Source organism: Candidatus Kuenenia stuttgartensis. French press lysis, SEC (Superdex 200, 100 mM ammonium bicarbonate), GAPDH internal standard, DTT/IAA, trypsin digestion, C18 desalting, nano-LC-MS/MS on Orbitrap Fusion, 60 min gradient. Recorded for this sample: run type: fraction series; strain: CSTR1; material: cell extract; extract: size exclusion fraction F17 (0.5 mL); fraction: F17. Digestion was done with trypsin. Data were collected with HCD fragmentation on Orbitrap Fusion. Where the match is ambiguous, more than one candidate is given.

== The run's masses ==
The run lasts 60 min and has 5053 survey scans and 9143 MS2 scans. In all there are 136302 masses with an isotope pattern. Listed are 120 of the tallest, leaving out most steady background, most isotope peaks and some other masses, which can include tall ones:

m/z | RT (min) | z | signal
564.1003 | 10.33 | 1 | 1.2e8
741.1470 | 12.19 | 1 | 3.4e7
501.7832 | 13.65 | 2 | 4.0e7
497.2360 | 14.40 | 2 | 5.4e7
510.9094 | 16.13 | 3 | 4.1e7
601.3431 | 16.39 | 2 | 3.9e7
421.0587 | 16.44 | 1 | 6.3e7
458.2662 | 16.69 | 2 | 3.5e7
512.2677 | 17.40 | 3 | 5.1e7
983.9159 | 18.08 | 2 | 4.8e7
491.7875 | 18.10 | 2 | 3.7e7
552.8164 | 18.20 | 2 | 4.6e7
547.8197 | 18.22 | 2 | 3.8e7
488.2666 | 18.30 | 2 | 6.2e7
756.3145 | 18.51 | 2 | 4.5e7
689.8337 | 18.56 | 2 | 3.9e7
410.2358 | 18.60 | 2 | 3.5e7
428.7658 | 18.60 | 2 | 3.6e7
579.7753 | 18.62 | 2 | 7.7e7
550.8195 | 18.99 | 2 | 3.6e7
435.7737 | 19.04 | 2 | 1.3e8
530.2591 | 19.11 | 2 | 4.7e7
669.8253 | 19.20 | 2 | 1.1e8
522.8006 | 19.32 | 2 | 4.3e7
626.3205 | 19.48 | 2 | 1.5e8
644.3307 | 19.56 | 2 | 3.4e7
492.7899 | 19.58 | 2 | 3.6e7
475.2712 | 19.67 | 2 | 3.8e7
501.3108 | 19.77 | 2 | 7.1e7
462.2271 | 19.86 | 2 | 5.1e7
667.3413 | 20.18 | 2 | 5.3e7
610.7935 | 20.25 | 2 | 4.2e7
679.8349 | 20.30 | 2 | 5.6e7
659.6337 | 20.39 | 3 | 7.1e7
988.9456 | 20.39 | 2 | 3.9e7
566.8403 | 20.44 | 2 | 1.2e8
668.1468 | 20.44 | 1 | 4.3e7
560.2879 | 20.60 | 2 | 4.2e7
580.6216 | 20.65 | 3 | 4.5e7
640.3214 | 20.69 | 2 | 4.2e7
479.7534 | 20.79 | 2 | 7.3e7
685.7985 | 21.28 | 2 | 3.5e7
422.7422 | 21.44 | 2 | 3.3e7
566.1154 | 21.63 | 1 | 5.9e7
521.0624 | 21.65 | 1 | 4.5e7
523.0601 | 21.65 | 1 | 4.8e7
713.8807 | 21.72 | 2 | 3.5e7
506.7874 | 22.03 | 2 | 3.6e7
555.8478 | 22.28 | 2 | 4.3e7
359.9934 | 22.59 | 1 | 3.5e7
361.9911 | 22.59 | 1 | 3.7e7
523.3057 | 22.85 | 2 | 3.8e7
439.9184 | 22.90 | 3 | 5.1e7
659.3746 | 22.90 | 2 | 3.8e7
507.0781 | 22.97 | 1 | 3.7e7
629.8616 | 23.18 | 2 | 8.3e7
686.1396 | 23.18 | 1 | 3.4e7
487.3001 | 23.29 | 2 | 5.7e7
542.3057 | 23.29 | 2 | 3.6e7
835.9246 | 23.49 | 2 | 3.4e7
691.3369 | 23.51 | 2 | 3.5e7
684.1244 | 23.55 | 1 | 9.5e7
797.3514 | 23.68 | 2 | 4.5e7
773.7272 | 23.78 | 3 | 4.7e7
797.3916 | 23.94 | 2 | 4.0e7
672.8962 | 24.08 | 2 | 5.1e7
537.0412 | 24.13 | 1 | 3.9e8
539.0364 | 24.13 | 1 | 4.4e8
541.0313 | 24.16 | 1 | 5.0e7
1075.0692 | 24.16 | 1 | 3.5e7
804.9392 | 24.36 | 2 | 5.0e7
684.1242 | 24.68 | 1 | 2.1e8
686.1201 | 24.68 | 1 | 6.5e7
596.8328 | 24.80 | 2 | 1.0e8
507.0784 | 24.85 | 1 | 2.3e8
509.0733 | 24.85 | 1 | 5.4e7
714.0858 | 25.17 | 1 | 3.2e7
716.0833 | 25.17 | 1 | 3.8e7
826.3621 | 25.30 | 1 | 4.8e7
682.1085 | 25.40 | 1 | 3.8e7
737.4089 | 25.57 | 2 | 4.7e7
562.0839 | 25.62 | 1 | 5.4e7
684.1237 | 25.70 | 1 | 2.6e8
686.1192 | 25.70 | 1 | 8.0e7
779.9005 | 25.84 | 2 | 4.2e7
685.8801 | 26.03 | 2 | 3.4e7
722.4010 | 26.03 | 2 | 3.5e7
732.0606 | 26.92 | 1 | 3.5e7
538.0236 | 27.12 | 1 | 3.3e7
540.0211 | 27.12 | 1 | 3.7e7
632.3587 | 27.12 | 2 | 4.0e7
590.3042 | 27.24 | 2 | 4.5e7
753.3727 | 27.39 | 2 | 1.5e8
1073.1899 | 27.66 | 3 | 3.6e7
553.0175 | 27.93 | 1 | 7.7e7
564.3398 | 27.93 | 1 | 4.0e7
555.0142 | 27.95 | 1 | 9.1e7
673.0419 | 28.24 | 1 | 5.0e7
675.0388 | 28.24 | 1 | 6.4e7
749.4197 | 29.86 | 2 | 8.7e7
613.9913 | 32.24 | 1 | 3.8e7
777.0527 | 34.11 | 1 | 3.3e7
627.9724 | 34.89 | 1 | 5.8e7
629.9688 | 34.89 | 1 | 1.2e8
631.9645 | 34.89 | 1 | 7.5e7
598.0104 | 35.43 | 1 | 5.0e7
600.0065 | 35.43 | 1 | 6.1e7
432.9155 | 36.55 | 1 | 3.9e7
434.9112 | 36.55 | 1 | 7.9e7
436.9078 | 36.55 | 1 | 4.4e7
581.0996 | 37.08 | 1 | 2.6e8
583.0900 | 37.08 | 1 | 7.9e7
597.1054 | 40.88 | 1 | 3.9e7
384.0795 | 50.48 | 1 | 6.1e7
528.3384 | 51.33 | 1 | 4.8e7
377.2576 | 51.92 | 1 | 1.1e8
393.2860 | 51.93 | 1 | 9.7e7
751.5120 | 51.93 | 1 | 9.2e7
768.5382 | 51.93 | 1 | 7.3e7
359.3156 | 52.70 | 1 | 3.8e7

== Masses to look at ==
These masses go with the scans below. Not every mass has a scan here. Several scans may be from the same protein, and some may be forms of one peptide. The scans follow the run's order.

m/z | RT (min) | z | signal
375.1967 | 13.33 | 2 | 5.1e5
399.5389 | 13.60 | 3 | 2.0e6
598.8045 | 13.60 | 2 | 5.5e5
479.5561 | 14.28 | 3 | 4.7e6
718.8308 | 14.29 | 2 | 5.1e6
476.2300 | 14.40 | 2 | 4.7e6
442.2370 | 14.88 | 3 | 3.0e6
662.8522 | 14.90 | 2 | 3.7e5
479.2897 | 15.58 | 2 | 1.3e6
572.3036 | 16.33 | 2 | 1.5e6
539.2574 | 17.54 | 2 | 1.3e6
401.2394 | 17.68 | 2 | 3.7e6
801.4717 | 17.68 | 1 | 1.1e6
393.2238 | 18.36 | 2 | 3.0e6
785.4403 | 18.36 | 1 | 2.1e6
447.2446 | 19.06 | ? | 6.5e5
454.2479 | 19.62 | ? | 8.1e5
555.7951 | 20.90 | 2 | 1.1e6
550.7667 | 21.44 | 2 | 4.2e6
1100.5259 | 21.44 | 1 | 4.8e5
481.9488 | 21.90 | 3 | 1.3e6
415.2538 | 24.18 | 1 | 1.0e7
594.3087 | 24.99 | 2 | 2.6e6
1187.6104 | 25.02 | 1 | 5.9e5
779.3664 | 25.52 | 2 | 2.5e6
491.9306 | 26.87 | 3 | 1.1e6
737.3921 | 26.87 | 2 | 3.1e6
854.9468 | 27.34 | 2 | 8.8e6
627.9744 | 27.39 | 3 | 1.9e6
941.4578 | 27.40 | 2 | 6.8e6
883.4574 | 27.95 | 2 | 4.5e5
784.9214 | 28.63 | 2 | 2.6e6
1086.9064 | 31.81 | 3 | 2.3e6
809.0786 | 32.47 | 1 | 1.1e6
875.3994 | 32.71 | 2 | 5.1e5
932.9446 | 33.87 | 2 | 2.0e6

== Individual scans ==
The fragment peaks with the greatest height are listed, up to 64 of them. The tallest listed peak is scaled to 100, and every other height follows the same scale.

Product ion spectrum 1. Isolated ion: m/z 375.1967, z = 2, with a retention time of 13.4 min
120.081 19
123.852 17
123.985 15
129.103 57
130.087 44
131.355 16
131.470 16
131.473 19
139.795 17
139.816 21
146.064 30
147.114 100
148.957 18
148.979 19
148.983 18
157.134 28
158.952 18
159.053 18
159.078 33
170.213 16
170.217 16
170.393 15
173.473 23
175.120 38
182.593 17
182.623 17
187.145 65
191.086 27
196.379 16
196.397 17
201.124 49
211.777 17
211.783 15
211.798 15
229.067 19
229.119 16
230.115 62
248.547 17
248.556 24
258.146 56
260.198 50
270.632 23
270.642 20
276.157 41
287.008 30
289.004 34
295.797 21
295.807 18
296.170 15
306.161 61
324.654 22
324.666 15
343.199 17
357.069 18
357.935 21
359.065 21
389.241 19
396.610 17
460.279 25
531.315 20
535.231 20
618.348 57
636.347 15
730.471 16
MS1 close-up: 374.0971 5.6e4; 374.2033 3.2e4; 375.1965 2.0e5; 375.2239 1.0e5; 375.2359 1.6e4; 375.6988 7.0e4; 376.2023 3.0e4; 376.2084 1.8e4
Leading candidate: MSAALEK, high
Matched peaks: 129.103 is y1-H2O | 130.087 is y1-NH3 | 147.114 is y1 | 191.086 is a2 | 230.115 is int. SAA | 258.146 is y2-H2O | 276.157 is y2 | 343.199 is int. SAAL | 389.241 is y3 | 460.279 is y4 | 531.315 is y5 | 618.348 is y6

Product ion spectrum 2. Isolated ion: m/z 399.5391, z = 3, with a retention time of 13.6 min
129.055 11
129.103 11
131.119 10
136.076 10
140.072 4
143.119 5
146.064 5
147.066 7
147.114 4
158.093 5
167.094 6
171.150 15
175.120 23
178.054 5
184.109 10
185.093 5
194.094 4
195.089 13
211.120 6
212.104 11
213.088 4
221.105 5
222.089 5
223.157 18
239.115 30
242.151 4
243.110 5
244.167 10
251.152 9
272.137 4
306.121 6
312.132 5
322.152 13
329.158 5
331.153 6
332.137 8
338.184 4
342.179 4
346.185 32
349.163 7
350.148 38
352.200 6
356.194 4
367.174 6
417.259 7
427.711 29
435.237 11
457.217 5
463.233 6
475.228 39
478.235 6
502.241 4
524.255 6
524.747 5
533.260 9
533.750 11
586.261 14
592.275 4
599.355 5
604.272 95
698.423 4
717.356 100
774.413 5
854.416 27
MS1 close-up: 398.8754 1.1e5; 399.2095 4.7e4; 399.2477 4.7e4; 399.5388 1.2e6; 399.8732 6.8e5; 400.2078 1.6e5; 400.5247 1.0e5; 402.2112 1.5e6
Leading candidate: IQTHIEEGNR, high
Matched peaks: 158.093 is y1-NH3 | 175.120 is y1 | 211.120 is int. TH-CO | 221.105 is int. TH-H2O | 223.157 is int. HI-CO | 239.115 is int. TH | 242.151 is b2 | 251.152 is int. HI | 272.137 is y2-NH3 | 329.158 is y3-NH3 | 346.185 is y3 | 349.163 is int. QTH-H2O | 352.200 is int. THI | 367.174 is int. QTH | 427.711 is y7²⁺ | 457.217 is y4-H2O | 463.233 is b4-NH3 | 475.228 is y4 | 478.235 is y8²⁺ | 533.260 is y9-H2O²⁺ | 533.750 is y9-NH3²⁺ | 586.261 is y5-H2O | 604.272 is y5 | 717.356 is y6 | 854.416 is y7

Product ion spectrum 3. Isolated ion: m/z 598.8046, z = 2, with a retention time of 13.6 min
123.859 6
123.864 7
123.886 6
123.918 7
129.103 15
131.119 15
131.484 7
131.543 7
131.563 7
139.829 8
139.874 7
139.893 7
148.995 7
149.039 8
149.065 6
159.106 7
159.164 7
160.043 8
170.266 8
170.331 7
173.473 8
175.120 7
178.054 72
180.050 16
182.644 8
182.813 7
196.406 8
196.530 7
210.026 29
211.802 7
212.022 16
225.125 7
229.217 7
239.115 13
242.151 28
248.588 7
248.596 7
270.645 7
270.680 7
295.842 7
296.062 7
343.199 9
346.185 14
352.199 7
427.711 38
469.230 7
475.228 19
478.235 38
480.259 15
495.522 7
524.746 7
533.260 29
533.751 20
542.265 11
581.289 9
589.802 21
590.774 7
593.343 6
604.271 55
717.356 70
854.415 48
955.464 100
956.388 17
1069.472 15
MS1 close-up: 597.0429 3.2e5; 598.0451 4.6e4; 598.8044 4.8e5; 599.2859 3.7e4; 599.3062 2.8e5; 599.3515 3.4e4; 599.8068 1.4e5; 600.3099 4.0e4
Same neutral mass as scan 2, in a different charge state and at about the same time. Recurring here: scan 2's y1, y3, y4, y5, y6, y7, y7²⁺ and y8²⁺.
Leading candidate: IQTHIEEGNR, high
Matched peaks: 175.120 is y1 | 225.125 is b2-NH3 | 239.115 is int. TH | 242.151 is b2 | 343.199 is b3 | 346.185 is y3 | 352.199 is int. THI | 427.711 is y7²⁺ | 469.230 is y8-H2O²⁺ | 475.228 is y4 | 478.235 is y8²⁺ | 480.259 is b4 | 533.260 is y9-H2O²⁺ | 533.751 is y9-NH3²⁺ | 542.265 is y9²⁺ | 589.802 is precursor-H2O²⁺ | 593.343 is b5 | 604.271 is y5 | 717.356 is y6 | 854.415 is y7 | 955.464 is y8

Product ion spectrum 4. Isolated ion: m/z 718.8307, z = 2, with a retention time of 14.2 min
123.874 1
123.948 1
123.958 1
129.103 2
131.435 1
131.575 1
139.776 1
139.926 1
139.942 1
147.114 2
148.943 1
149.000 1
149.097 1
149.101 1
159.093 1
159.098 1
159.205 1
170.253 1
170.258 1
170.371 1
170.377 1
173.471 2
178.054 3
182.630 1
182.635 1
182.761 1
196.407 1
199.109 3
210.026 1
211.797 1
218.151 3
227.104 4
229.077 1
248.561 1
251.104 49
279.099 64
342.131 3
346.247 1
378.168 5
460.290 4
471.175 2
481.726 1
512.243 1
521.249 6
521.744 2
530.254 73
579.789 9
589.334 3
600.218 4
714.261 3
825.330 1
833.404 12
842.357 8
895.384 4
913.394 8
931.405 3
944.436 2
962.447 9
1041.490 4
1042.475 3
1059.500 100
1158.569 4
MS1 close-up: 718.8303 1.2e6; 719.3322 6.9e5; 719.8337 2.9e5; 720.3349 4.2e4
Leading candidate: DYVPEDEENKAK, high
Matched peaks: 129.103 is y1-H2O | 147.114 is y1 | 199.109 is int. PE-CO | 218.151 is y2 | 227.104 is int. PE | 251.104 is a2 | 279.099 is b2 | 342.131 is int. PED | 346.247 is y3 | 378.168 is b3 | 460.290 is y4 | 471.175 is int. PEDE | 481.726 is y8²⁺ | 521.249 is y9-H2O²⁺ | 521.744 is y9-NH3²⁺ | 530.254 is y9²⁺ | 579.789 is y10²⁺ | 589.334 is y5 | 600.218 is int. PEDEE | 714.261 is int. PEDEEN | 833.404 is y7 | 944.436 is y8-H2O | 962.447 is y8 | 1041.490 is y9-H2O | 1042.475 is y9-NH3 | 1059.500 is y9 | 1158.569 is y10

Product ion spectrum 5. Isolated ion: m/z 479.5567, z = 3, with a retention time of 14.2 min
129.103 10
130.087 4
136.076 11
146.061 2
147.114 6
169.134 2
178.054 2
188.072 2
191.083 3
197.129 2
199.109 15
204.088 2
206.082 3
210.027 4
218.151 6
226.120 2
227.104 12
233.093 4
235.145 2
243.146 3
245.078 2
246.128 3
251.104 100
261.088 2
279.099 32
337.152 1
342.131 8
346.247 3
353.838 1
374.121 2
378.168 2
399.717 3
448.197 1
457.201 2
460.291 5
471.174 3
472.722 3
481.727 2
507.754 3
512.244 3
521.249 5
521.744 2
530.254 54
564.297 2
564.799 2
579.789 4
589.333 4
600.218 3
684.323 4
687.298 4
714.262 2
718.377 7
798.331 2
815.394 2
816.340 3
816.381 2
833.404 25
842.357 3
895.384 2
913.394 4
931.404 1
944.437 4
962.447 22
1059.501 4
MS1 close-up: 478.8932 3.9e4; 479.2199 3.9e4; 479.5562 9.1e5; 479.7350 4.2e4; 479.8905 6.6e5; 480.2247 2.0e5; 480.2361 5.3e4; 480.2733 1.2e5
Same neutral mass as scan 4, in a different charge state and at about the same time. The peaks in common include scan 4's y4, y5, y7, y8, y8²⁺, y9, y9²⁺ and y10²⁺.
Leading candidate: DYVPEDEENKAK, high
Matched peaks: 129.103 is y1-H2O | 130.087 is y1-NH3 | 136.076 is imm(Y) | 147.114 is y1 | 169.134 is int. VP-CO | 197.129 is int. VP | 199.109 is int. PE-CO | 218.151 is y2 | 227.104 is int. PE | 243.146 is int. NK | 245.078 is int. ED | 251.104 is a2 | 261.088 is b2-H2O | 279.099 is b2 | 342.131 is int. PED | 346.247 is y3 | 353.838 is y9³⁺ | 374.121 is int. EDE | 378.168 is b3 | 460.291 is y4 | 471.174 is int. PEDE | 472.722 is y8-H2O²⁺ | 481.727 is y8²⁺ | 521.249 is y9-H2O²⁺ | 521.744 is y9-NH3²⁺ | 530.254 is y9²⁺ | 579.789 is y10²⁺ | 589.333 is y5 | 600.218 is int. PEDEE | 714.262 is int. PEDEEN | 718.377 is y6 | 815.394 is y7-H2O | 816.381 is y7-NH3 | 833.404 is y7 | 944.437 is y8-H2O | 962.447 is y8 | 1059.501 is y9

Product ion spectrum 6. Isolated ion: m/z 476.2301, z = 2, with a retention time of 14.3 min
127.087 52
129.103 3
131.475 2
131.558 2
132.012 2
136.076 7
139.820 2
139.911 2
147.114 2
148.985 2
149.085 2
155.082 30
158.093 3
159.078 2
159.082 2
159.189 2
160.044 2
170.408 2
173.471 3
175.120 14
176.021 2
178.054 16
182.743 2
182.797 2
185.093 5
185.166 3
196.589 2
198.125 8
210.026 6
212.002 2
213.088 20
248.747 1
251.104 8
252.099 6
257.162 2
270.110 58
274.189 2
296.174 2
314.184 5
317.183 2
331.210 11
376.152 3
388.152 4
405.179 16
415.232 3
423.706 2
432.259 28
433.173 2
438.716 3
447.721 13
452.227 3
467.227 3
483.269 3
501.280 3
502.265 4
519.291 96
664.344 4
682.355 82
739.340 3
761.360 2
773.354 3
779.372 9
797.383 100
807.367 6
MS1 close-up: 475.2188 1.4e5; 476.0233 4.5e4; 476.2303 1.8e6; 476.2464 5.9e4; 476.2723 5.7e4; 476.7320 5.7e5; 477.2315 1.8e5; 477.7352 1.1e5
Leading candidate: GPDYSTGVR, high
Matched peaks: 127.087 is a2 | 136.076 is imm(Y) | 155.082 is b2 | 158.093 is y1-NH3 | 159.078 is int. TG | 175.120 is y1 | 185.093 is int. PD-CO | 213.088 is int. PD | 251.104 is int. YS | 252.099 is b3-H2O | 257.162 is y2-NH3 | 270.110 is b3 | 274.189 is y2 | 314.184 is y3-NH3 | 331.210 is y3 | 376.152 is int. PDY | 405.179 is a4 | 415.232 is y4-NH3 | 432.259 is y4 | 433.173 is b4 | 438.716 is y8-H2O²⁺ | 447.721 is y8²⁺ | 467.227 is precursor-H2O²⁺ | 501.280 is y5-H2O | 502.265 is y5-NH3 | 519.291 is y5 | 664.344 is y6-H2O | 682.355 is y6 | 779.372 is y7-H2O | 797.383 is y7

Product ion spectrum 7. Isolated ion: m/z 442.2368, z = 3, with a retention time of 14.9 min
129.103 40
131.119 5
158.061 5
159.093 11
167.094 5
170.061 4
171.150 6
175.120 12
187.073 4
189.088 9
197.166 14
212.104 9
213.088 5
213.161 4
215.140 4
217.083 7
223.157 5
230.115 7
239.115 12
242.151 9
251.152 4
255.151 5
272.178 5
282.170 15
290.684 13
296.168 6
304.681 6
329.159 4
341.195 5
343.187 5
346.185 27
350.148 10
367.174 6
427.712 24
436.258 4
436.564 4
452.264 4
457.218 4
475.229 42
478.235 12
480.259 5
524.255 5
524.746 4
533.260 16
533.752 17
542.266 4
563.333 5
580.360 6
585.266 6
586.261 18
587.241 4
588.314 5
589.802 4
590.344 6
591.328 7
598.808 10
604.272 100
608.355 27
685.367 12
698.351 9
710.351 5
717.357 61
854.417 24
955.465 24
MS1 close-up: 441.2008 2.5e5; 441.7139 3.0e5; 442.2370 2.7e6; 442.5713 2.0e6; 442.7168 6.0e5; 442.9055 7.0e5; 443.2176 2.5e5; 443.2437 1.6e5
Compared with scan 2, this peptide measures about 128.09 Da heavier. Shared peaks include that scan's y1, y3, y4, y5, y6, y7, y7²⁺ and y8²⁺.
Leading candidate: KIQTHIEEGNR, high
Matched peaks: 175.120 is y1 | 187.073 is int. EG | 212.104 is int. QT-H2O | 223.157 is int. HI-CO | 230.115 is int. QT | 239.115 is int. TH | 242.151 is int. IQ | 251.152 is int. HI | 296.168 is b5-NH3²⁺ | 304.681 is b5²⁺ | 329.159 is y3-NH3 | 346.185 is y3 | 367.174 is int. QTH | 427.712 is y7²⁺ | 436.564 is precursor-NH3³⁺ | 457.218 is y4-H2O | 475.229 is y4 | 478.235 is y8²⁺ | 480.259 is int. IQTH | 533.260 is y9-H2O²⁺ | 533.752 is y9-NH3²⁺ | 542.266 is y9²⁺ | 580.360 is a5 | 586.261 is y5-H2O | 587.241 is y5-NH3 | 589.802 is y10-H2O²⁺ | 590.344 is b5-H2O | 591.328 is b5-NH3 | 598.808 is y10²⁺ | 604.272 is y5 | 608.355 is b5 | 717.357 is y6 | 854.417 is y7 | 955.465 is y8

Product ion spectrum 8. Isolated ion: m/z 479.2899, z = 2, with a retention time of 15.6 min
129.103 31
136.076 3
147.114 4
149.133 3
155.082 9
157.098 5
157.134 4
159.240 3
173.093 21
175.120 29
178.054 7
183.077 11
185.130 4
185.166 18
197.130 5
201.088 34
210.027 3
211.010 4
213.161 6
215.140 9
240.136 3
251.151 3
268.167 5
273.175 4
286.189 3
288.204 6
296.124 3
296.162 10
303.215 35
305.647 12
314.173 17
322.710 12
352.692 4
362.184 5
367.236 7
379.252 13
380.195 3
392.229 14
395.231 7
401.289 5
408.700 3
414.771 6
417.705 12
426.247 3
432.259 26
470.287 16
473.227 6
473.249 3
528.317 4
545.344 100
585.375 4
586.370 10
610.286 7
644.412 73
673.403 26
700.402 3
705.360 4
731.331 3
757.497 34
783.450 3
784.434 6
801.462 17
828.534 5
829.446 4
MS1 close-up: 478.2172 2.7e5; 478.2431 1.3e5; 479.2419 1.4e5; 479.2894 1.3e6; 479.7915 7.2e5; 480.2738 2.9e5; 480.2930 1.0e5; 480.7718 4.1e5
Leading candidate: EALVLEKR, high
Matched peaks: 157.134 is int. AL-CO | 173.093 is a2 | 175.120 is y1 | 183.077 is b2-H2O | 185.130 is int. AL | 185.166 is int. LV-CO | 201.088 is b2 | 213.161 is int. LV | 273.175 is y4²⁺ | 286.189 is y2-NH3 | 296.162 is b3-H2O | 303.215 is y2 | 314.173 is b3 | 322.710 is y5²⁺ | 379.252 is y6²⁺ | 395.231 is b4-H2O | 414.771 is y7²⁺ | 432.259 is y3 | 470.287 is precursor-H2O²⁺ | 528.317 is y4-NH3 | 545.344 is y4 | 644.412 is y5 | 757.497 is y6 | 828.534 is y7

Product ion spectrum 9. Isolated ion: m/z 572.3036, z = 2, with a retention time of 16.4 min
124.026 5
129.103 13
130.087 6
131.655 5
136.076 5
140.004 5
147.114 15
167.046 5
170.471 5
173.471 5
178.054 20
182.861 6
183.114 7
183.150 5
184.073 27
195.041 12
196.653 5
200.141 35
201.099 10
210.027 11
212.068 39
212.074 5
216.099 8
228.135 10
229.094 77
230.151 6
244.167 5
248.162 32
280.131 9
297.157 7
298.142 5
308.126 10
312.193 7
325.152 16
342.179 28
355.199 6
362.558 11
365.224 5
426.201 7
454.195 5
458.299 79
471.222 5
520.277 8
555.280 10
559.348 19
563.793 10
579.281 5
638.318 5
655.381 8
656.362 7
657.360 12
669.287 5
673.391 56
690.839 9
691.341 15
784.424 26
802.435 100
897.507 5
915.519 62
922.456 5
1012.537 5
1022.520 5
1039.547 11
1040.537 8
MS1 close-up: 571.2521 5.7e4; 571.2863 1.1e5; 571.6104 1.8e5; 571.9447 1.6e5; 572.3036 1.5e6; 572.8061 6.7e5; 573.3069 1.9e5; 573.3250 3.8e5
Leading candidate: NNLENTPITK, high
Matched peaks: 129.103 is y1-H2O | 130.087 is y1-NH3 | 147.114 is y1 | 200.141 is int. NL-CO | 201.099 is a2 | 212.068 is b2-NH3 | 216.099 is int. NT | 228.135 is int. NL | 229.094 is b2 | 230.151 is y2-H2O | 248.162 is y2 | 312.193 is int. TPI | 325.152 is b3-NH3 | 342.179 is b3 | 454.195 is b4-NH3 | 458.299 is y4 | 471.222 is b4 | 559.348 is y5 | 563.793 is precursor-NH3²⁺ | 655.381 is y6-H2O | 656.362 is y6-NH3 | 669.287 is b6-NH3 | 673.391 is y6 | 784.424 is y7-H2O | 802.435 is y7 | 897.507 is y8-H2O | 915.519 is y8 | 1012.537 is y9-NH3

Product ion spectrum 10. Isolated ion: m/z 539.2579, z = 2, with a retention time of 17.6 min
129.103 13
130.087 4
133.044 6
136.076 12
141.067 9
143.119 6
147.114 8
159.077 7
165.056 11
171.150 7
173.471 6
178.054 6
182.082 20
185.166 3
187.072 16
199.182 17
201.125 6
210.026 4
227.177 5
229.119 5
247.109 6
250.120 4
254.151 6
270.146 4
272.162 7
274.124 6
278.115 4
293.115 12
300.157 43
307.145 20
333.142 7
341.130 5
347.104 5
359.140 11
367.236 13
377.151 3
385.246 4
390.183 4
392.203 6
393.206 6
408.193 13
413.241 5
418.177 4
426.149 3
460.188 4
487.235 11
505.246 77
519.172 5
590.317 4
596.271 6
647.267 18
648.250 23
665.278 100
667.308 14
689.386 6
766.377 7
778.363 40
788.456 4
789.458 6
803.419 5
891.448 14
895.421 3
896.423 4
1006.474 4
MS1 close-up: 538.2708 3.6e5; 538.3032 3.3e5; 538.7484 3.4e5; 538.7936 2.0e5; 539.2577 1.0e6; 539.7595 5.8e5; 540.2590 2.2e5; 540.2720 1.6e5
Leading candidate: ADLIC(cam)PTC(cam)K, high
Matched peaks: 129.103 is y1-H2O | 130.087 is y1-NH3 | 133.044 is imm(C(cam)) | 147.114 is y1 | 159.077 is a2 | 187.072 is b2 | 199.182 is int. LI-CO | 201.125 is int. DL-CO | 227.177 is int. LI | 229.119 is int. DL | 272.162 is a3 | 274.124 is int. IC(cam) | 300.157 is b3 | 307.145 is y2 | 333.142 is y5²⁺ | 341.130 is int. C(cam)PT-H2O | 359.140 is int. C(cam)PT | 385.246 is a4 | 390.183 is y3-H2O | 408.193 is y3 | 413.241 is b4 | 487.235 is y4-H2O | 505.246 is y4 | 519.172 is int. C(cam)PTC(cam) | 647.267 is y5-H2O | 648.250 is y5-NH3 | 665.278 is y5 | 778.363 is y6 | 891.448 is y7 | 1006.474 is y8

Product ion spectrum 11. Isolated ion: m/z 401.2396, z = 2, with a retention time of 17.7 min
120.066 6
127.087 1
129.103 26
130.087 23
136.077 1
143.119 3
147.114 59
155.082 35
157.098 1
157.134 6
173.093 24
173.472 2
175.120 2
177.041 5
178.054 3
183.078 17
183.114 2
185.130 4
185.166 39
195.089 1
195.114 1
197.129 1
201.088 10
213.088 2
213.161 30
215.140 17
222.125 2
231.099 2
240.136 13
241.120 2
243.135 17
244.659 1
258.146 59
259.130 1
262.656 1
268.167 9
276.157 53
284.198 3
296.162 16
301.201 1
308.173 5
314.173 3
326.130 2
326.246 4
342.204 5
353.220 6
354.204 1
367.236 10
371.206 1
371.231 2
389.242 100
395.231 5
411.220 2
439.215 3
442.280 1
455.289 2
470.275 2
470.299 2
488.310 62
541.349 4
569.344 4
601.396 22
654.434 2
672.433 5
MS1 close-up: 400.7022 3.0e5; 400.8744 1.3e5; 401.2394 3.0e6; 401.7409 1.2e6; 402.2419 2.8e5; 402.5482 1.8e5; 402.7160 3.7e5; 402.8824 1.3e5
Relative to scan 8, this peptide measures about 156.10 Da lighter. Recurring here: scan 8's b2 and b3. Moved by the same mass, divided by the ion's charge: that scan's y2 to 147.114 (y1 here), y3 to 276.157 (y2 here), y4 to 389.242 (y3 here), y5 to 488.310 (y4 here), y5²⁺ to 244.659 (y4²⁺ here).
Leading candidate: EALVLEK, high
Matched peaks: 129.103 is y1-H2O | 130.087 is y1-NH3 | 147.114 is y1 | 157.134 is int. AL-CO | 173.093 is a2 | 183.078 is b2-H2O | 185.130 is int. AL | 185.166 is int. LV-CO | 201.088 is b2 | 213.161 is int. LV | 215.140 is int. LE-CO | 243.135 is int. LE | 244.659 is y4²⁺ | 258.146 is y2-H2O | 259.130 is y2-NH3 | 276.157 is y2 | 284.198 is int. ALV | 296.162 is b3-H2O | 301.201 is y5²⁺ | 314.173 is b3 | 326.246 is int. LVL | 342.204 is int. VLE | 371.231 is y3-H2O | 389.242 is y3 | 395.231 is b4-H2O | 455.289 is int. LVLE | 470.299 is y4-H2O | 488.310 is y4 | 601.396 is y5 | 672.433 is y6

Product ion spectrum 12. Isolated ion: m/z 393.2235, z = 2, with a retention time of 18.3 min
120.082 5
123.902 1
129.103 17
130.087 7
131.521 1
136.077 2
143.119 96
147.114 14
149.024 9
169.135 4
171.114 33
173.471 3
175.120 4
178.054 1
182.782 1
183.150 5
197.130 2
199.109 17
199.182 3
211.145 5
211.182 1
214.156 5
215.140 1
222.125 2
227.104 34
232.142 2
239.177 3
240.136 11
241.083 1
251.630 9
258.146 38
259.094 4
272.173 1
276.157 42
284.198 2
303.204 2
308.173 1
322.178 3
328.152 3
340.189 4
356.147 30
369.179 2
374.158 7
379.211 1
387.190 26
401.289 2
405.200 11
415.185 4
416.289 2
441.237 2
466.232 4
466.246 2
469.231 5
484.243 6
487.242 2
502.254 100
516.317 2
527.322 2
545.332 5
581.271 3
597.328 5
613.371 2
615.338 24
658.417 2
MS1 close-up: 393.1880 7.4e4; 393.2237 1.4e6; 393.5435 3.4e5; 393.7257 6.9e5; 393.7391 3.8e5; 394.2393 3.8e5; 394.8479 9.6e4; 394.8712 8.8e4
Leading candidate: GLLPEEK, fairly high
Matched peaks: 129.103 is y1-H2O | 130.087 is y1-NH3 | 143.119 is a2 | 147.114 is y1 | 171.114 is b2 | 183.150 is int. LP-CO | 199.109 is int. PE-CO | 211.145 is int. LP | 227.104 is int. PE | 241.083 is int. EE-H2O | 251.630 is y4²⁺ | 258.146 is y2-H2O | 259.094 is int. EE | 276.157 is y2 | 284.198 is b3 | 308.173 is y5²⁺ | 322.178 is int. LPE-H2O | 340.189 is int. LPE | 356.147 is int. PEE | 387.190 is y3-H2O | 405.200 is y3 | 469.231 is int. LPEE | 484.243 is y4-H2O | 502.254 is y4 | 597.328 is y5-H2O | 615.338 is y5

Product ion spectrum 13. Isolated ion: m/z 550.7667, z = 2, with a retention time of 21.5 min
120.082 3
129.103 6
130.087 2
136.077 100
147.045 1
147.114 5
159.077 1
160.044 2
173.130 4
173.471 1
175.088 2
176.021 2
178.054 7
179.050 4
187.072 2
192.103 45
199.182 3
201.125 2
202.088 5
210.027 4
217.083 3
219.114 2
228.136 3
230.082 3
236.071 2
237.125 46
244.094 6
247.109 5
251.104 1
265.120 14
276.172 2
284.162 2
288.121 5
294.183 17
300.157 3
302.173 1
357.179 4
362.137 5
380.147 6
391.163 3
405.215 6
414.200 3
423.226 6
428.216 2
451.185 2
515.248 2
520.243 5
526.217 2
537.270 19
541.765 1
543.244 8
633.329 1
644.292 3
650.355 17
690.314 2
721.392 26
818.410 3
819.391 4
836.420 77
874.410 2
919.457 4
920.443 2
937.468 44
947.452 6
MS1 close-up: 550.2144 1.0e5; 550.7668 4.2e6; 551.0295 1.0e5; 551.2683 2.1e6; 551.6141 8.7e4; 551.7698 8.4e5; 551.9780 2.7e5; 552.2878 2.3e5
Leading candidate: YTDALNEFK, high
Matched peaks: 120.082 is imm(F) | 129.103 is y1-H2O | 130.087 is y1-NH3 | 136.077 is imm(Y) | 147.114 is y1 | 159.077 is int. DA-CO | 187.072 is int. DA | 217.083 is int. TD | 228.136 is int. LN | 237.125 is a2 | 244.094 is int. NE | 247.109 is b2-H2O | 265.120 is b2 | 276.172 is y2-H2O | 288.121 is int. TDA | 294.183 is y2 | 300.157 is int. DAL | 357.179 is int. LNE | 362.137 is b3-H2O | 380.147 is b3 | 391.163 is int. NEF | 405.215 is y3-H2O | 414.200 is int. DALN | 423.226 is y3 | 428.216 is int. ALNE | 451.185 is b4 | 520.243 is y4-NH3 | 537.270 is y4 | 541.765 is precursor-H2O²⁺ | 633.329 is y5-NH3 | 650.355 is y5 | 721.392 is y6 | 818.410 is y7-H2O | 819.391 is y7-NH3 | 836.420 is y7 | 919.457 is y8-H2O | 920.443 is y8-NH3 | 937.468 is y8

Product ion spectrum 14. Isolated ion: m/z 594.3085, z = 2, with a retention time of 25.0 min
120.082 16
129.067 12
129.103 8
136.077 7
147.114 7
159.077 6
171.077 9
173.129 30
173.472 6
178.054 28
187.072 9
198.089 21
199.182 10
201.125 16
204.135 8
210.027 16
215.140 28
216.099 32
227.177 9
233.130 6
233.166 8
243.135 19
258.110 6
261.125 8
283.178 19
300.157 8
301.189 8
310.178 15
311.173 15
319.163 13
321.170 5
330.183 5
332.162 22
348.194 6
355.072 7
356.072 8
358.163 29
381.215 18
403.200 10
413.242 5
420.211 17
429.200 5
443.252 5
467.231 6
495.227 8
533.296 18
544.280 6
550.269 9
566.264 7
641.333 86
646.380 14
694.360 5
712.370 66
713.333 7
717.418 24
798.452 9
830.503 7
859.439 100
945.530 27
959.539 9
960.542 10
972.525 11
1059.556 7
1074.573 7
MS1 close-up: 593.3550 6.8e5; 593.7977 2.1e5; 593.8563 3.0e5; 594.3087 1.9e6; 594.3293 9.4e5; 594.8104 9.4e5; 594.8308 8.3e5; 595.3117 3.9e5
Leading candidate: GASLFAPYAYK, high
Matched peaks: 120.082 is imm(F) | 129.067 is b2 | 129.103 is y1-H2O | 136.077 is imm(Y) | 147.114 is y1 | 159.077 is int. AS | 173.129 is int. SL-CO | 198.089 is b3-H2O | 201.125 is int. SL | 216.099 is b3 | 233.130 is int. PY-CO | 261.125 is int. PY | 310.178 is y2 | 311.173 is b4-H2O | 321.170 is y5²⁺ | 330.183 is int. SLF-H2O | 332.162 is int. APY | 348.194 is int. SLF | 381.215 is y3 | 403.200 is int. APYA | 495.227 is int. PYAY | 544.280 is y4 | 641.333 is y5 | 712.370 is y6 | 859.439 is y7 | 972.525 is y8 | 1059.556 is y9

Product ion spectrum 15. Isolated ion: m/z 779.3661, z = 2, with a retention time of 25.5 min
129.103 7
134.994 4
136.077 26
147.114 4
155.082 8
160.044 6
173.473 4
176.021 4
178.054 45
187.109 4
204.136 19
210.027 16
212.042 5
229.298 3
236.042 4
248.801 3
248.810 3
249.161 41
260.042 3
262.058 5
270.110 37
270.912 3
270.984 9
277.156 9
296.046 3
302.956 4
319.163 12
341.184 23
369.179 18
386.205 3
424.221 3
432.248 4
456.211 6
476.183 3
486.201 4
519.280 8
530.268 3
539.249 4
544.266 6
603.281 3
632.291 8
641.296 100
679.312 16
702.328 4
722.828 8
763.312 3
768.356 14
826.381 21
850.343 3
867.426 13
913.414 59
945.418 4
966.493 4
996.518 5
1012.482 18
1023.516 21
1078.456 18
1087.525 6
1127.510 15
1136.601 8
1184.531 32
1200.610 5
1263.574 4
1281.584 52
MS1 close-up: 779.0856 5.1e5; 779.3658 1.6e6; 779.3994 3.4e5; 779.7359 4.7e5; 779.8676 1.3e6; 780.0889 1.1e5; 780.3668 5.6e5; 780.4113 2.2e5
Leading candidate: IYPGDVSFC(cam)SIDGK, high
Matched peaks: 129.103 is y1-H2O | 136.077 is imm(Y) | 147.114 is y1 | 155.082 is int. PG | 187.109 is y2-NH3 | 204.136 is y2 | 249.161 is a2 | 270.110 is int. PGD | 277.156 is b2 | 319.163 is y3 | 369.179 is int. PGDV | 432.248 is y4 | 456.211 is int. PGDVS | 476.183 is int. C(cam)SID | 519.280 is y5 | 603.281 is int. PGDVSF | 632.291 is y12-H2O²⁺ | 641.296 is y12²⁺ | 679.312 is y6 | 722.828 is y13²⁺ | 826.381 is y7 | 913.414 is y8 | 1012.482 is y9 | 1127.510 is y10 | 1184.531 is y11 | 1263.574 is y12-H2O | 1281.584 is y12

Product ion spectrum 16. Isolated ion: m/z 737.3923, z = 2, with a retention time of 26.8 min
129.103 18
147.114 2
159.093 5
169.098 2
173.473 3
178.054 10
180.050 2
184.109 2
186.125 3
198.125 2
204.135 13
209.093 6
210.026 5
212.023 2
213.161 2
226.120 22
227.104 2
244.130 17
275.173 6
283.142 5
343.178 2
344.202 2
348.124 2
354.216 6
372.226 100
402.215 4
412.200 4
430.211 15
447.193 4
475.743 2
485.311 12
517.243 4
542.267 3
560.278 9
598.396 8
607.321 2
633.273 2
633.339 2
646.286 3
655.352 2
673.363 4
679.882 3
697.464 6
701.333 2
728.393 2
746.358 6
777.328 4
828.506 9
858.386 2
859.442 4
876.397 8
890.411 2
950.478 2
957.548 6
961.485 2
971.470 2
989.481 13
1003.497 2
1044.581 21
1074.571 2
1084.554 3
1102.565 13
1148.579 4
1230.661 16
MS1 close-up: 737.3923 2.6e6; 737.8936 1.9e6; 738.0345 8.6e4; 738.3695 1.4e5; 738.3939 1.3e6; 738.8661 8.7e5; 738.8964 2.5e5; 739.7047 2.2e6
Leading candidate: DKWSEMVLIPAGK, high
Matched peaks: 129.103 is y1-H2O | 147.114 is y1 | 159.093 is imm(W) | 169.098 is int. PA | 186.125 is y2-H2O | 204.135 is y2 | 213.161 is int. VL | 226.120 is b2-H2O | 227.104 is b2-NH3 | 244.130 is b2 | 275.173 is y3 | 344.202 is int. MVL | 348.124 is int. SEM | 354.216 is y4-H2O | 372.226 is y4 | 402.215 is a3 | 412.200 is b3-H2O | 430.211 is b3 | 447.193 is int. SEMV | 485.311 is y5 | 517.243 is b4 | 598.396 is y6 | 607.321 is y11-NH3²⁺ | 646.286 is b5 | 679.882 is y12²⁺ | 697.464 is y7 | 728.393 is precursor-H2O²⁺ | 777.328 is b6 | 828.506 is y8 | 858.386 is b7-H2O | 876.397 is b7 | 957.548 is y9 | 961.485 is a8 | 971.470 is b8-H2O | 989.481 is b8 | 1044.581 is y10 | 1074.571 is a9 | 1084.554 is b9-H2O | 1102.565 is b9 | 1230.661 is y11

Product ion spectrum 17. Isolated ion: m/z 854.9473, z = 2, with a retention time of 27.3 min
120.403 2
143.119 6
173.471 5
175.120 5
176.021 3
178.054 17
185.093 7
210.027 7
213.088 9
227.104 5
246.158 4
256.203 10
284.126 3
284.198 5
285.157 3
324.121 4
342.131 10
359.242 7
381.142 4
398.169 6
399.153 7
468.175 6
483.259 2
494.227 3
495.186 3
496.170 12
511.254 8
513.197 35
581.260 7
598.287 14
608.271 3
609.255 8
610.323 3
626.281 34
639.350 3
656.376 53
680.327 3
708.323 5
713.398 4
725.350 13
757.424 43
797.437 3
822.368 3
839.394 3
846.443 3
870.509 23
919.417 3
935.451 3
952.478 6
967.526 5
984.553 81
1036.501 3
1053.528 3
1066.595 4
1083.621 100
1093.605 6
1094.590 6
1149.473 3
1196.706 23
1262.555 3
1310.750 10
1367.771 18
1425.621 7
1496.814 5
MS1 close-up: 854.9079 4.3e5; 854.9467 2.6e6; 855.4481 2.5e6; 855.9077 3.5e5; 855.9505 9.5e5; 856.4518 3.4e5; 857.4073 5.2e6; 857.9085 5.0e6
Leading candidate: DPEGNIVNLTPAEIAR, high
Matched peaks: 175.120 is y1 | 185.093 is a2 | 213.088 is b2 | 227.104 is int. PE | 246.158 is y2 | 284.126 is int. PEG | 285.157 is int. GNI | 324.121 is b3-H2O | 342.131 is b3 | 359.242 is y3 | 381.142 is b4-H2O | 398.169 is int. PEGN | 399.153 is b4 | 495.186 is b5-H2O | 496.170 is b5-NH3 | 511.254 is int. PEGNI | 513.197 is b5 | 598.287 is a6 | 608.271 is b6-H2O | 609.255 is b6-NH3 | 610.323 is int. PEGNIV | 626.281 is b6 | 639.350 is y6-NH3 | 656.376 is y6 | 708.323 is b7-NH3 | 725.350 is b7 | 757.424 is y7 | 797.437 is y15²⁺ | 822.368 is b8-NH3 | 839.394 is b8 | 846.443 is precursor-NH3²⁺ | 870.509 is y8 | 935.451 is b9-NH3 | 952.478 is b9 | 967.526 is y9-NH3 | 984.553 is y9 | 1036.501 is b10-NH3 | 1053.528 is b10 | 1066.595 is y10-NH3 | 1083.621 is y10 | 1196.706 is y11 | 1310.750 is y12 | 1367.771 is y13 | 1496.814 is y14

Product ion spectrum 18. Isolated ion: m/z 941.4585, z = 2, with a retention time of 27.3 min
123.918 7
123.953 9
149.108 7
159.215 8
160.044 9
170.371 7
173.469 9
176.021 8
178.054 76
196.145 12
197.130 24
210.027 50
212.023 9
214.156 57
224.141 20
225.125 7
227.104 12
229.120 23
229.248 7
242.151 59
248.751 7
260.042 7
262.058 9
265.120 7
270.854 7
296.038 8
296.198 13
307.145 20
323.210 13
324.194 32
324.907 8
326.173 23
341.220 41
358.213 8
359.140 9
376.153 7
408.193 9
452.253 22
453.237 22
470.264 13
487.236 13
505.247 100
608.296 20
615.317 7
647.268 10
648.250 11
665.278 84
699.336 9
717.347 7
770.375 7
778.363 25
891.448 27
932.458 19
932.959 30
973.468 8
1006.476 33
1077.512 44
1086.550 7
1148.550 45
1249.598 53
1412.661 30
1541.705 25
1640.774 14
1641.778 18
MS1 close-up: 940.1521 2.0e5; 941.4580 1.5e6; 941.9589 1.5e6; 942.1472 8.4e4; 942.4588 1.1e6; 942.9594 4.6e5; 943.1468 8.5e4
Against scan 10, this peptide measures about 804.40 Da heavier. Shared peaks include scan 10's y2, y3, y4, y5, y6, y7 and y8.
Leading candidate: QLVEYTAADLIC(cam)PTC(cam)K, high
Matched peaks: 214.156 is a2 | 224.141 is b2-H2O | 225.125 is b2-NH3 | 229.120 is int. VE | 242.151 is b2 | 265.120 is int. YT | 307.145 is y2 | 323.210 is b3-H2O | 324.194 is b3-NH3 | 341.220 is b3 | 359.140 is int. C(cam)PT | 408.193 is y3 | 452.253 is b4-H2O | 453.237 is b4-NH3 | 470.264 is b4 | 487.236 is y4-H2O | 505.247 is y4 | 615.317 is b5-H2O | 647.268 is y5-H2O | 648.250 is y5-NH3 | 665.278 is y5 | 717.347 is b6-NH3 | 778.363 is y6 | 891.448 is y7 | 932.458 is precursor-H2O²⁺ | 932.959 is precursor-H2O²⁺ 13C | 973.468 is b9-H2O | 1006.476 is y8 | 1077.512 is y9 | 1086.550 is b10-H2O | 1148.550 is y10 | 1249.598 is y11 | 1412.661 is y12 | 1541.705 is y13 | 1640.774 is y14 | 1641.778 is y14 13C

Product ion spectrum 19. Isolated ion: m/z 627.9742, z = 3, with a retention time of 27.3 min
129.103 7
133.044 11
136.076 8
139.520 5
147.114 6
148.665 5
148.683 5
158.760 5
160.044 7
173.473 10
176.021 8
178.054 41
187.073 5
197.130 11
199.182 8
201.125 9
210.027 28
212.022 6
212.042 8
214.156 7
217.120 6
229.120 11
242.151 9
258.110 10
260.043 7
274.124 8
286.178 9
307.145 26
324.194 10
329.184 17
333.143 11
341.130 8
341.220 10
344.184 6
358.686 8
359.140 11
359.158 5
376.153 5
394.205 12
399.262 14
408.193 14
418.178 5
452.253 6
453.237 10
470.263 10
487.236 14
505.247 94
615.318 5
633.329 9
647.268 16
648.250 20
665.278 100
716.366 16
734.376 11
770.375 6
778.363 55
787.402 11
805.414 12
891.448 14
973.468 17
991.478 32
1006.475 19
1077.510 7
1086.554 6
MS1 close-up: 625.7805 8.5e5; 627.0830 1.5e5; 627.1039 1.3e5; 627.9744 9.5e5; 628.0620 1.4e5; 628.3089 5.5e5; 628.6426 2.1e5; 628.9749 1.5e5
The same neutral mass as scan 18, in a different charge state and at about the same time. Shared peaks include scan 18's y2, y3, y4, y5, y6, y7, y8 and y9.
Leading candidate: QLVEYTAADLIC(cam)PTC(cam)K, high
Matched peaks: 129.103 is y1-H2O | 133.044 is imm(C(cam)) | 136.076 is imm(Y) | 147.114 is y1 | 187.073 is int. AD | 201.125 is int. VE-CO | 214.156 is a2 | 229.120 is int. VE | 242.151 is b2 | 258.110 is int. AAD | 274.124 is int. IC(cam) | 307.145 is y2 | 324.194 is b3-NH3 | 333.143 is y5²⁺ | 341.130 is int. C(cam)PT-H2O | 341.220 is b3 | 359.140 is int. C(cam)PT | 359.158 is int. TAAD | 408.193 is y3 | 452.253 is b4-H2O | 453.237 is b4-NH3 | 470.263 is b4 | 487.236 is y4-H2O | 505.247 is y4 | 615.318 is b5-H2O | 633.329 is b5 | 647.268 is y5-H2O | 648.250 is y5-NH3 | 665.278 is y5 | 716.366 is b6-H2O | 734.376 is b6 | 778.363 is y6 | 787.402 is b7-H2O | 805.414 is b7 | 891.448 is y7 | 973.468 is b9-H2O | 991.478 is b9 | 1006.475 is y8 | 1077.510 is y9 | 1086.554 is b10-H2O

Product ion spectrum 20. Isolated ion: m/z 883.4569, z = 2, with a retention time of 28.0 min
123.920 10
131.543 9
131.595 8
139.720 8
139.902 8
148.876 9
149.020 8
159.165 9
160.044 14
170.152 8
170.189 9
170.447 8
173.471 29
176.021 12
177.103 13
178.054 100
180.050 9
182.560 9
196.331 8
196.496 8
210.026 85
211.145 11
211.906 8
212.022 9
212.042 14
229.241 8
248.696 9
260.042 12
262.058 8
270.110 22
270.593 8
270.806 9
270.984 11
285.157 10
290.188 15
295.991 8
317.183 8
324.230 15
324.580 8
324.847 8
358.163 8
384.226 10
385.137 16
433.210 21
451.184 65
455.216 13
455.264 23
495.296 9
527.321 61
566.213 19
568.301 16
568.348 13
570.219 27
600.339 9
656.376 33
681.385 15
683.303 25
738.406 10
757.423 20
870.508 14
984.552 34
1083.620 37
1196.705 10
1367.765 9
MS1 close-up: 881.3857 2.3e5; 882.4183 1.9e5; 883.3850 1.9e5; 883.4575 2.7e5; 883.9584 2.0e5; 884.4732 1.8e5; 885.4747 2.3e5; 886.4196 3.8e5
Against scan 17, the neutral mass is about 57.02 Da heavier. The peaks in common include that scan's y6, y7, y8, y9, y10, y11 and y13. Shifted by that mass: scan 17's b2 to 270.110, b5 to 570.219, b6 to 683.303.
Leading candidate: (cam)-DPEGNIVNLTPAEIAR, medium
Matched peaks: 270.110 is b2 | 285.157 is int. GNI | 384.226 is int. GNIV | 570.219 is b5 | 656.376 is y6 | 683.303 is b6 | 757.423 is y7 | 870.508 is y8 | 984.552 is y9 | 1083.620 is y10 | 1196.705 is y11 | 1367.765 is y13

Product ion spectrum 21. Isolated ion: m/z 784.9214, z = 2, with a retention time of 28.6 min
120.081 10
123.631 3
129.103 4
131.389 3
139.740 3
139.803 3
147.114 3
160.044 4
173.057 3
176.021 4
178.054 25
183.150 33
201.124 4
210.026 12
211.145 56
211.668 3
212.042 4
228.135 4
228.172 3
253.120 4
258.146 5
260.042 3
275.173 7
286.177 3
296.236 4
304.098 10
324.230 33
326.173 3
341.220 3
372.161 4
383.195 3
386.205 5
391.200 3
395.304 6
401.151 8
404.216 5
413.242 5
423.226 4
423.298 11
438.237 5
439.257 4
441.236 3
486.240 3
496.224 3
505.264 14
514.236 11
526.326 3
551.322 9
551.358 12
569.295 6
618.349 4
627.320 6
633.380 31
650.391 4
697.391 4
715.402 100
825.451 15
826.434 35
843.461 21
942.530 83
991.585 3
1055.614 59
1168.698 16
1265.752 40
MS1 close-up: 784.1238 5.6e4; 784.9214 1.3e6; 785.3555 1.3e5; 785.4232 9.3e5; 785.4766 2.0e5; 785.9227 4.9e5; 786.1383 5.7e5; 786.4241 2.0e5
Leading candidate: DGMPLIVQPLTEQK, high
Matched peaks: 129.103 is y1-H2O | 147.114 is y1 | 173.057 is b2 | 183.150 is int. PL-CO | 211.145 is int. PL | 228.135 is int. VQ | 258.146 is y2-NH3 | 275.173 is y2 | 304.098 is b3 | 324.230 is int. PLI | 341.220 is int. IVQ | 386.205 is y3-H2O | 401.151 is b4 | 404.216 is y3 | 423.298 is int. PLIV | 441.236 is int. PLTE | 486.240 is a5 | 496.224 is b5-H2O | 505.264 is y4 | 514.236 is b5 | 551.358 is int. PLIVQ | 569.295 is int. PLTEQ | 618.349 is y5 | 627.320 is b6 | 633.380 is y11²⁺ | 697.391 is y6-H2O | 715.402 is y6 | 825.451 is y7-H2O | 826.434 is y7-NH3 | 843.461 is y7 | 942.530 is y8 | 1055.614 is y9 | 1168.698 is y10 | 1265.752 is y11

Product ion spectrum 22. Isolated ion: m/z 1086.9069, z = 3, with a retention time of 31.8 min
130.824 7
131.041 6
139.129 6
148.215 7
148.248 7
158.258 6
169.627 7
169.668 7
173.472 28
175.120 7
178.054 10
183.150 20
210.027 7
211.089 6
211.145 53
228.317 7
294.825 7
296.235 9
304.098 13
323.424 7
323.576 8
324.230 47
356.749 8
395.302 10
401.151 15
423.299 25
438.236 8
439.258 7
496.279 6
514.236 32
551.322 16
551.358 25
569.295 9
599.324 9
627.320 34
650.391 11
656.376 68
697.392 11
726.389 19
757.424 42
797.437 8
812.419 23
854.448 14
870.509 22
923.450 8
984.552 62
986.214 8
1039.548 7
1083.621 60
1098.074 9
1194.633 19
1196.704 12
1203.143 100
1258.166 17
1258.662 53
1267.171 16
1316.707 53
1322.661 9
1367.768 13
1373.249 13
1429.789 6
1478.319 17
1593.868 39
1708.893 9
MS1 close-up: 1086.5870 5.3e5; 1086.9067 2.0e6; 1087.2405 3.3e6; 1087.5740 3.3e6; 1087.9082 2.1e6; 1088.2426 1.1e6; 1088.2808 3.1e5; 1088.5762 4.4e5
Relative to scan 17, this peptide measures about 1549.82 Da heavier. Shared peaks include scan 17's y6, y7, y8, y9, y10, y11, y13 and y15²⁺.
Leading candidate: DGMPLIVQPLTEQKDPEGNIVNLTPAEIAR, high
Matched peaks: 175.120 is y1 | 183.150 is int. PL-CO | 211.145 is int. PL | 304.098 is b3 | 324.230 is int. PLI | 401.151 is b4 | 423.299 is int. PLIV | 514.236 is b5 | 551.358 is int. PLIVQ | 569.295 is int. PLTEQ | 599.324 is a6 | 627.320 is b6 | 656.376 is y6 | 697.392 is int. PLTEQK | 726.389 is b7 | 757.424 is y7 | 797.437 is y15²⁺ | 854.448 is b8 | 870.509 is y8 | 984.552 is y9 | 1083.621 is y10 | 1098.074 is y20²⁺ | 1194.633 is y22-NH3²⁺ | 1196.704 is y11 | 1203.143 is y22²⁺ | 1258.166 is y23-H2O²⁺ | 1258.662 is y23-NH3²⁺ | 1267.171 is y23²⁺ | 1316.707 is y24²⁺ | 1367.768 is y13 | 1373.249 is y25²⁺ | 1429.789 is y26²⁺ | 1478.319 is y27²⁺ | 1593.868 is y15 | 1708.893 is y16

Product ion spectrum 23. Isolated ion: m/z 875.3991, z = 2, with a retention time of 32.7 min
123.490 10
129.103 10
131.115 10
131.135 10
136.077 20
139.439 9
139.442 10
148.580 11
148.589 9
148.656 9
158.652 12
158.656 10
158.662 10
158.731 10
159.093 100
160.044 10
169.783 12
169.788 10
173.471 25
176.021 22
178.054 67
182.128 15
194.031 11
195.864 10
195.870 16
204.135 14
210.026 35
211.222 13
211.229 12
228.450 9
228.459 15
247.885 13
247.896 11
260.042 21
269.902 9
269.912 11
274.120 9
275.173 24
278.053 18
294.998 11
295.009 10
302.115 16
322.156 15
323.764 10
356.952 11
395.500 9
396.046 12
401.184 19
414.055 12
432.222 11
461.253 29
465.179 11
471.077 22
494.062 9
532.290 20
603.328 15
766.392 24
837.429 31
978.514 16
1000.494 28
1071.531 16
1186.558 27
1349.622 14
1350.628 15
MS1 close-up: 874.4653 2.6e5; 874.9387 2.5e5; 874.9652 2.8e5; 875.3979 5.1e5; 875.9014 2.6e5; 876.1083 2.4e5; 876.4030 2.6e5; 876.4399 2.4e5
Leading candidate: VDWYDAYAYAAWAGK, high
Matched peaks: 129.103 is y1-H2O | 136.077 is imm(Y) | 159.093 is imm(W) | 204.135 is y2 | 275.173 is y3 | 401.184 is b3 | 461.253 is y4 | 465.179 is int. DWY | 532.290 is y5 | 603.328 is y6 | 766.392 is y7 | 837.429 is y8 | 1000.494 is y9 | 1071.531 is y10 | 1186.558 is y11 | 1349.622 is y12 | 1350.628 is y12 13C

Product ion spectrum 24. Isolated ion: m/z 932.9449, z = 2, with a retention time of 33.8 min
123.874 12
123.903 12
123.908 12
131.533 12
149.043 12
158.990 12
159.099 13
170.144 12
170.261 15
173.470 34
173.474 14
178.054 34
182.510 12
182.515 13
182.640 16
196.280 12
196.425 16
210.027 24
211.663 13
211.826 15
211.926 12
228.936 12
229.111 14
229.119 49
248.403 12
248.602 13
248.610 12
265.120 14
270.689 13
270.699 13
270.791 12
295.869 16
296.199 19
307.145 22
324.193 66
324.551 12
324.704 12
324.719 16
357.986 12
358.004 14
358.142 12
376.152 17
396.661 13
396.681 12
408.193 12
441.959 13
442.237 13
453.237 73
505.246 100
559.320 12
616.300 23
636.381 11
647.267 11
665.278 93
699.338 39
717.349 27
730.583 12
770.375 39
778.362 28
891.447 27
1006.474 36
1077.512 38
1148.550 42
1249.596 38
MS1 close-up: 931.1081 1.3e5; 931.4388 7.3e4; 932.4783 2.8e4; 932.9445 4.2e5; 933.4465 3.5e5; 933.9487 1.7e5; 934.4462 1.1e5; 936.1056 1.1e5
Against scan 19, this peptide measures about 17.03 Da lighter. Shared peaks include that scan's y2, y3, y4, y5, y6, y7, y8 and y9. Moved by the same mass: scan 19's b3 to 324.193, b4 to 453.237, b5 to 616.300, b6 to 717.349.
Leading candidate: (pyro)-QLVEYTAADLIC(cam)PTC(cam)K, high
Matched peaks: 229.119 is int. VE | 265.120 is int. YT | 296.199 is a3 | 307.145 is y2 | 324.193 is b3 | 408.193 is y3 | 453.237 is b4 | 505.246 is y4 | 616.300 is b5 | 647.267 is y5-H2O | 665.278 is y5 | 699.338 is b6-H2O | 717.349 is b6 | 770.375 is b7-H2O | 778.362 is y6 | 891.447 is y7 | 1006.474 is y8 | 1077.512 is y9 | 1148.550 is y10 | 1249.596 is y11

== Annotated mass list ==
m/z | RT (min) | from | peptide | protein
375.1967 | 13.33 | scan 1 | MSAALEK | Sulfatase-modifying factor enzyme-like domain-containing protein (Q1Q231)
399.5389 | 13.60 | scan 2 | IQTHIEEGNR | Sulfatase-modifying factor enzyme-like domain-containing protein (Q1Q231)
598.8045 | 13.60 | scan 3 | IQTHIEEGNR | Sulfatase-modifying factor enzyme-like domain-containing protein (Q1Q231)
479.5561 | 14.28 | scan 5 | DYVPEDEENKAK | Sulfatase-modifying factor enzyme-like domain-containing protein (Q1Q231)
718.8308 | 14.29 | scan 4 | DYVPEDEENKAK | Sulfatase-modifying factor enzyme-like domain-containing protein (Q1Q231)
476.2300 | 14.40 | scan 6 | GPDYSTGVR | Sulfatase-modifying factor enzyme-like domain-containing protein (Q1Q231)
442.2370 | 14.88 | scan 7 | KIQTHIEEGNR | Sulfatase-modifying factor enzyme-like domain-containing protein (Q1Q231)
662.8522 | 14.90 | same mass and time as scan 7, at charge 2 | KIQTHIEEGNR | Sulfatase-modifying factor enzyme-like domain-containing protein (Q1Q231)
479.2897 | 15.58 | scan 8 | EALVLEKR | Sulfatase-modifying factor enzyme-like domain-containing protein (Q1Q231)
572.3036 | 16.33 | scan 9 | NNLENTPITK | Sulfatase-modifying factor enzyme-like domain-containing protein (Q1Q231)
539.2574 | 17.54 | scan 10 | ADLIC(cam)PTC(cam)K | Sulfatase-modifying factor enzyme-like domain-containing protein (Q1Q231)
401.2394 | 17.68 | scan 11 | EALVLEK | Sulfatase-modifying factor enzyme-like domain-containing protein (Q1Q231)
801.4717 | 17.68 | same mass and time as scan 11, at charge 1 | EALVLEK | Sulfatase-modifying factor enzyme-like domain-containing protein (Q1Q231)
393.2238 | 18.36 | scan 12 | GLLPEEK | Sulfatase-modifying factor enzyme-like domain-containing protein (Q1Q231)
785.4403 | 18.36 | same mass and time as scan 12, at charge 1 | GLLPEEK | Sulfatase-modifying factor enzyme-like domain-containing protein (Q1Q231)
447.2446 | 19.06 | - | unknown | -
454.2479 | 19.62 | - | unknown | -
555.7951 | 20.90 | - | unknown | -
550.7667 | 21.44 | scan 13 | YTDALNEFK | Sulfatase-modifying factor enzyme-like domain-containing protein (Q1Q231)
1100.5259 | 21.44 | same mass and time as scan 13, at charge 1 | YTDALNEFK | Sulfatase-modifying factor enzyme-like domain-containing protein (Q1Q231)
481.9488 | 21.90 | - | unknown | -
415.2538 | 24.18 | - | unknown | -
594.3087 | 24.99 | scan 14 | GASLFAPYAYK | Sulfatase-modifying factor enzyme-like domain-containing protein (Q1Q231)
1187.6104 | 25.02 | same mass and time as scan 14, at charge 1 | GASLFAPYAYK | Sulfatase-modifying factor enzyme-like domain-containing protein (Q1Q231)
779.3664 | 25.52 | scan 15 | IYPGDVSFC(cam)SIDGK | Sulfatase-modifying factor enzyme-like domain-containing protein (Q1Q231)
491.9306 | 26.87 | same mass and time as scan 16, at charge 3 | DKWSEMVLIPAGK | Sulfatase-modifying factor enzyme-like domain-containing protein (Q1Q231)
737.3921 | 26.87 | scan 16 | DKWSEMVLIPAGK | Sulfatase-modifying factor enzyme-like domain-containing protein (Q1Q231)
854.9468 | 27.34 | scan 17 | DPEGNIVNLTPAEIAR | Sulfatase-modifying factor enzyme-like domain-containing protein (Q1Q231)
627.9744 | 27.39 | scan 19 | QLVEYTAADLIC(cam)PTC(cam)K | Sulfatase-modifying factor enzyme-like domain-containing protein (Q1Q231)
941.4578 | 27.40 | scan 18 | QLVEYTAADLIC(cam)PTC(cam)K | Sulfatase-modifying factor enzyme-like domain-containing protein (Q1Q231)
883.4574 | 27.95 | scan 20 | (cam)-DPEGNIVNLTPAEIAR (uncertain) | Sulfatase-modifying factor enzyme-like domain-containing protein (Q1Q231), if the peptide is right
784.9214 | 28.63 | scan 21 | DGMPLIVQPLTEQK | Sulfatase-modifying factor enzyme-like domain-containing protein (Q1Q231)
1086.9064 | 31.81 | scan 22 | DGMPLIVQPLTEQKDPEGNIVNLTPAEIAR | Sulfatase-modifying factor enzyme-like domain-containing protein (Q1Q231)
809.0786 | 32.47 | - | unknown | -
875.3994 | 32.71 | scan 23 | VDWYDAYAYAAWAGK | Sulfatase-modifying factor enzyme-like domain-containing protein (Q1Q231)
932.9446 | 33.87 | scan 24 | (pyro)-QLVEYTAADLIC(cam)PTC(cam)K | Sulfatase-modifying factor enzyme-like domain-containing protein (Q1Q231)

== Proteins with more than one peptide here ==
- Scans 1, 2, 3, 4, 5, 6, 7, 8, 9, 10, 11, 12, 13, 14, 15, 16, 17, 18, 19, 21, 22, 23 and 24: 19 peptides of Sulfatase-modifying factor enzyme-like domain-containing protein (KsCSTR_17090, Q1Q231, Kuenenia stuttgartiensis). These scans cover residues 34-43, 58-87, 100-140, 147-155, 225-231, 235-242, 246-252, 255-267, 354-368, 451-459, 463-473 and 498-509 of its 509 residues. Scan 20 may belong here too.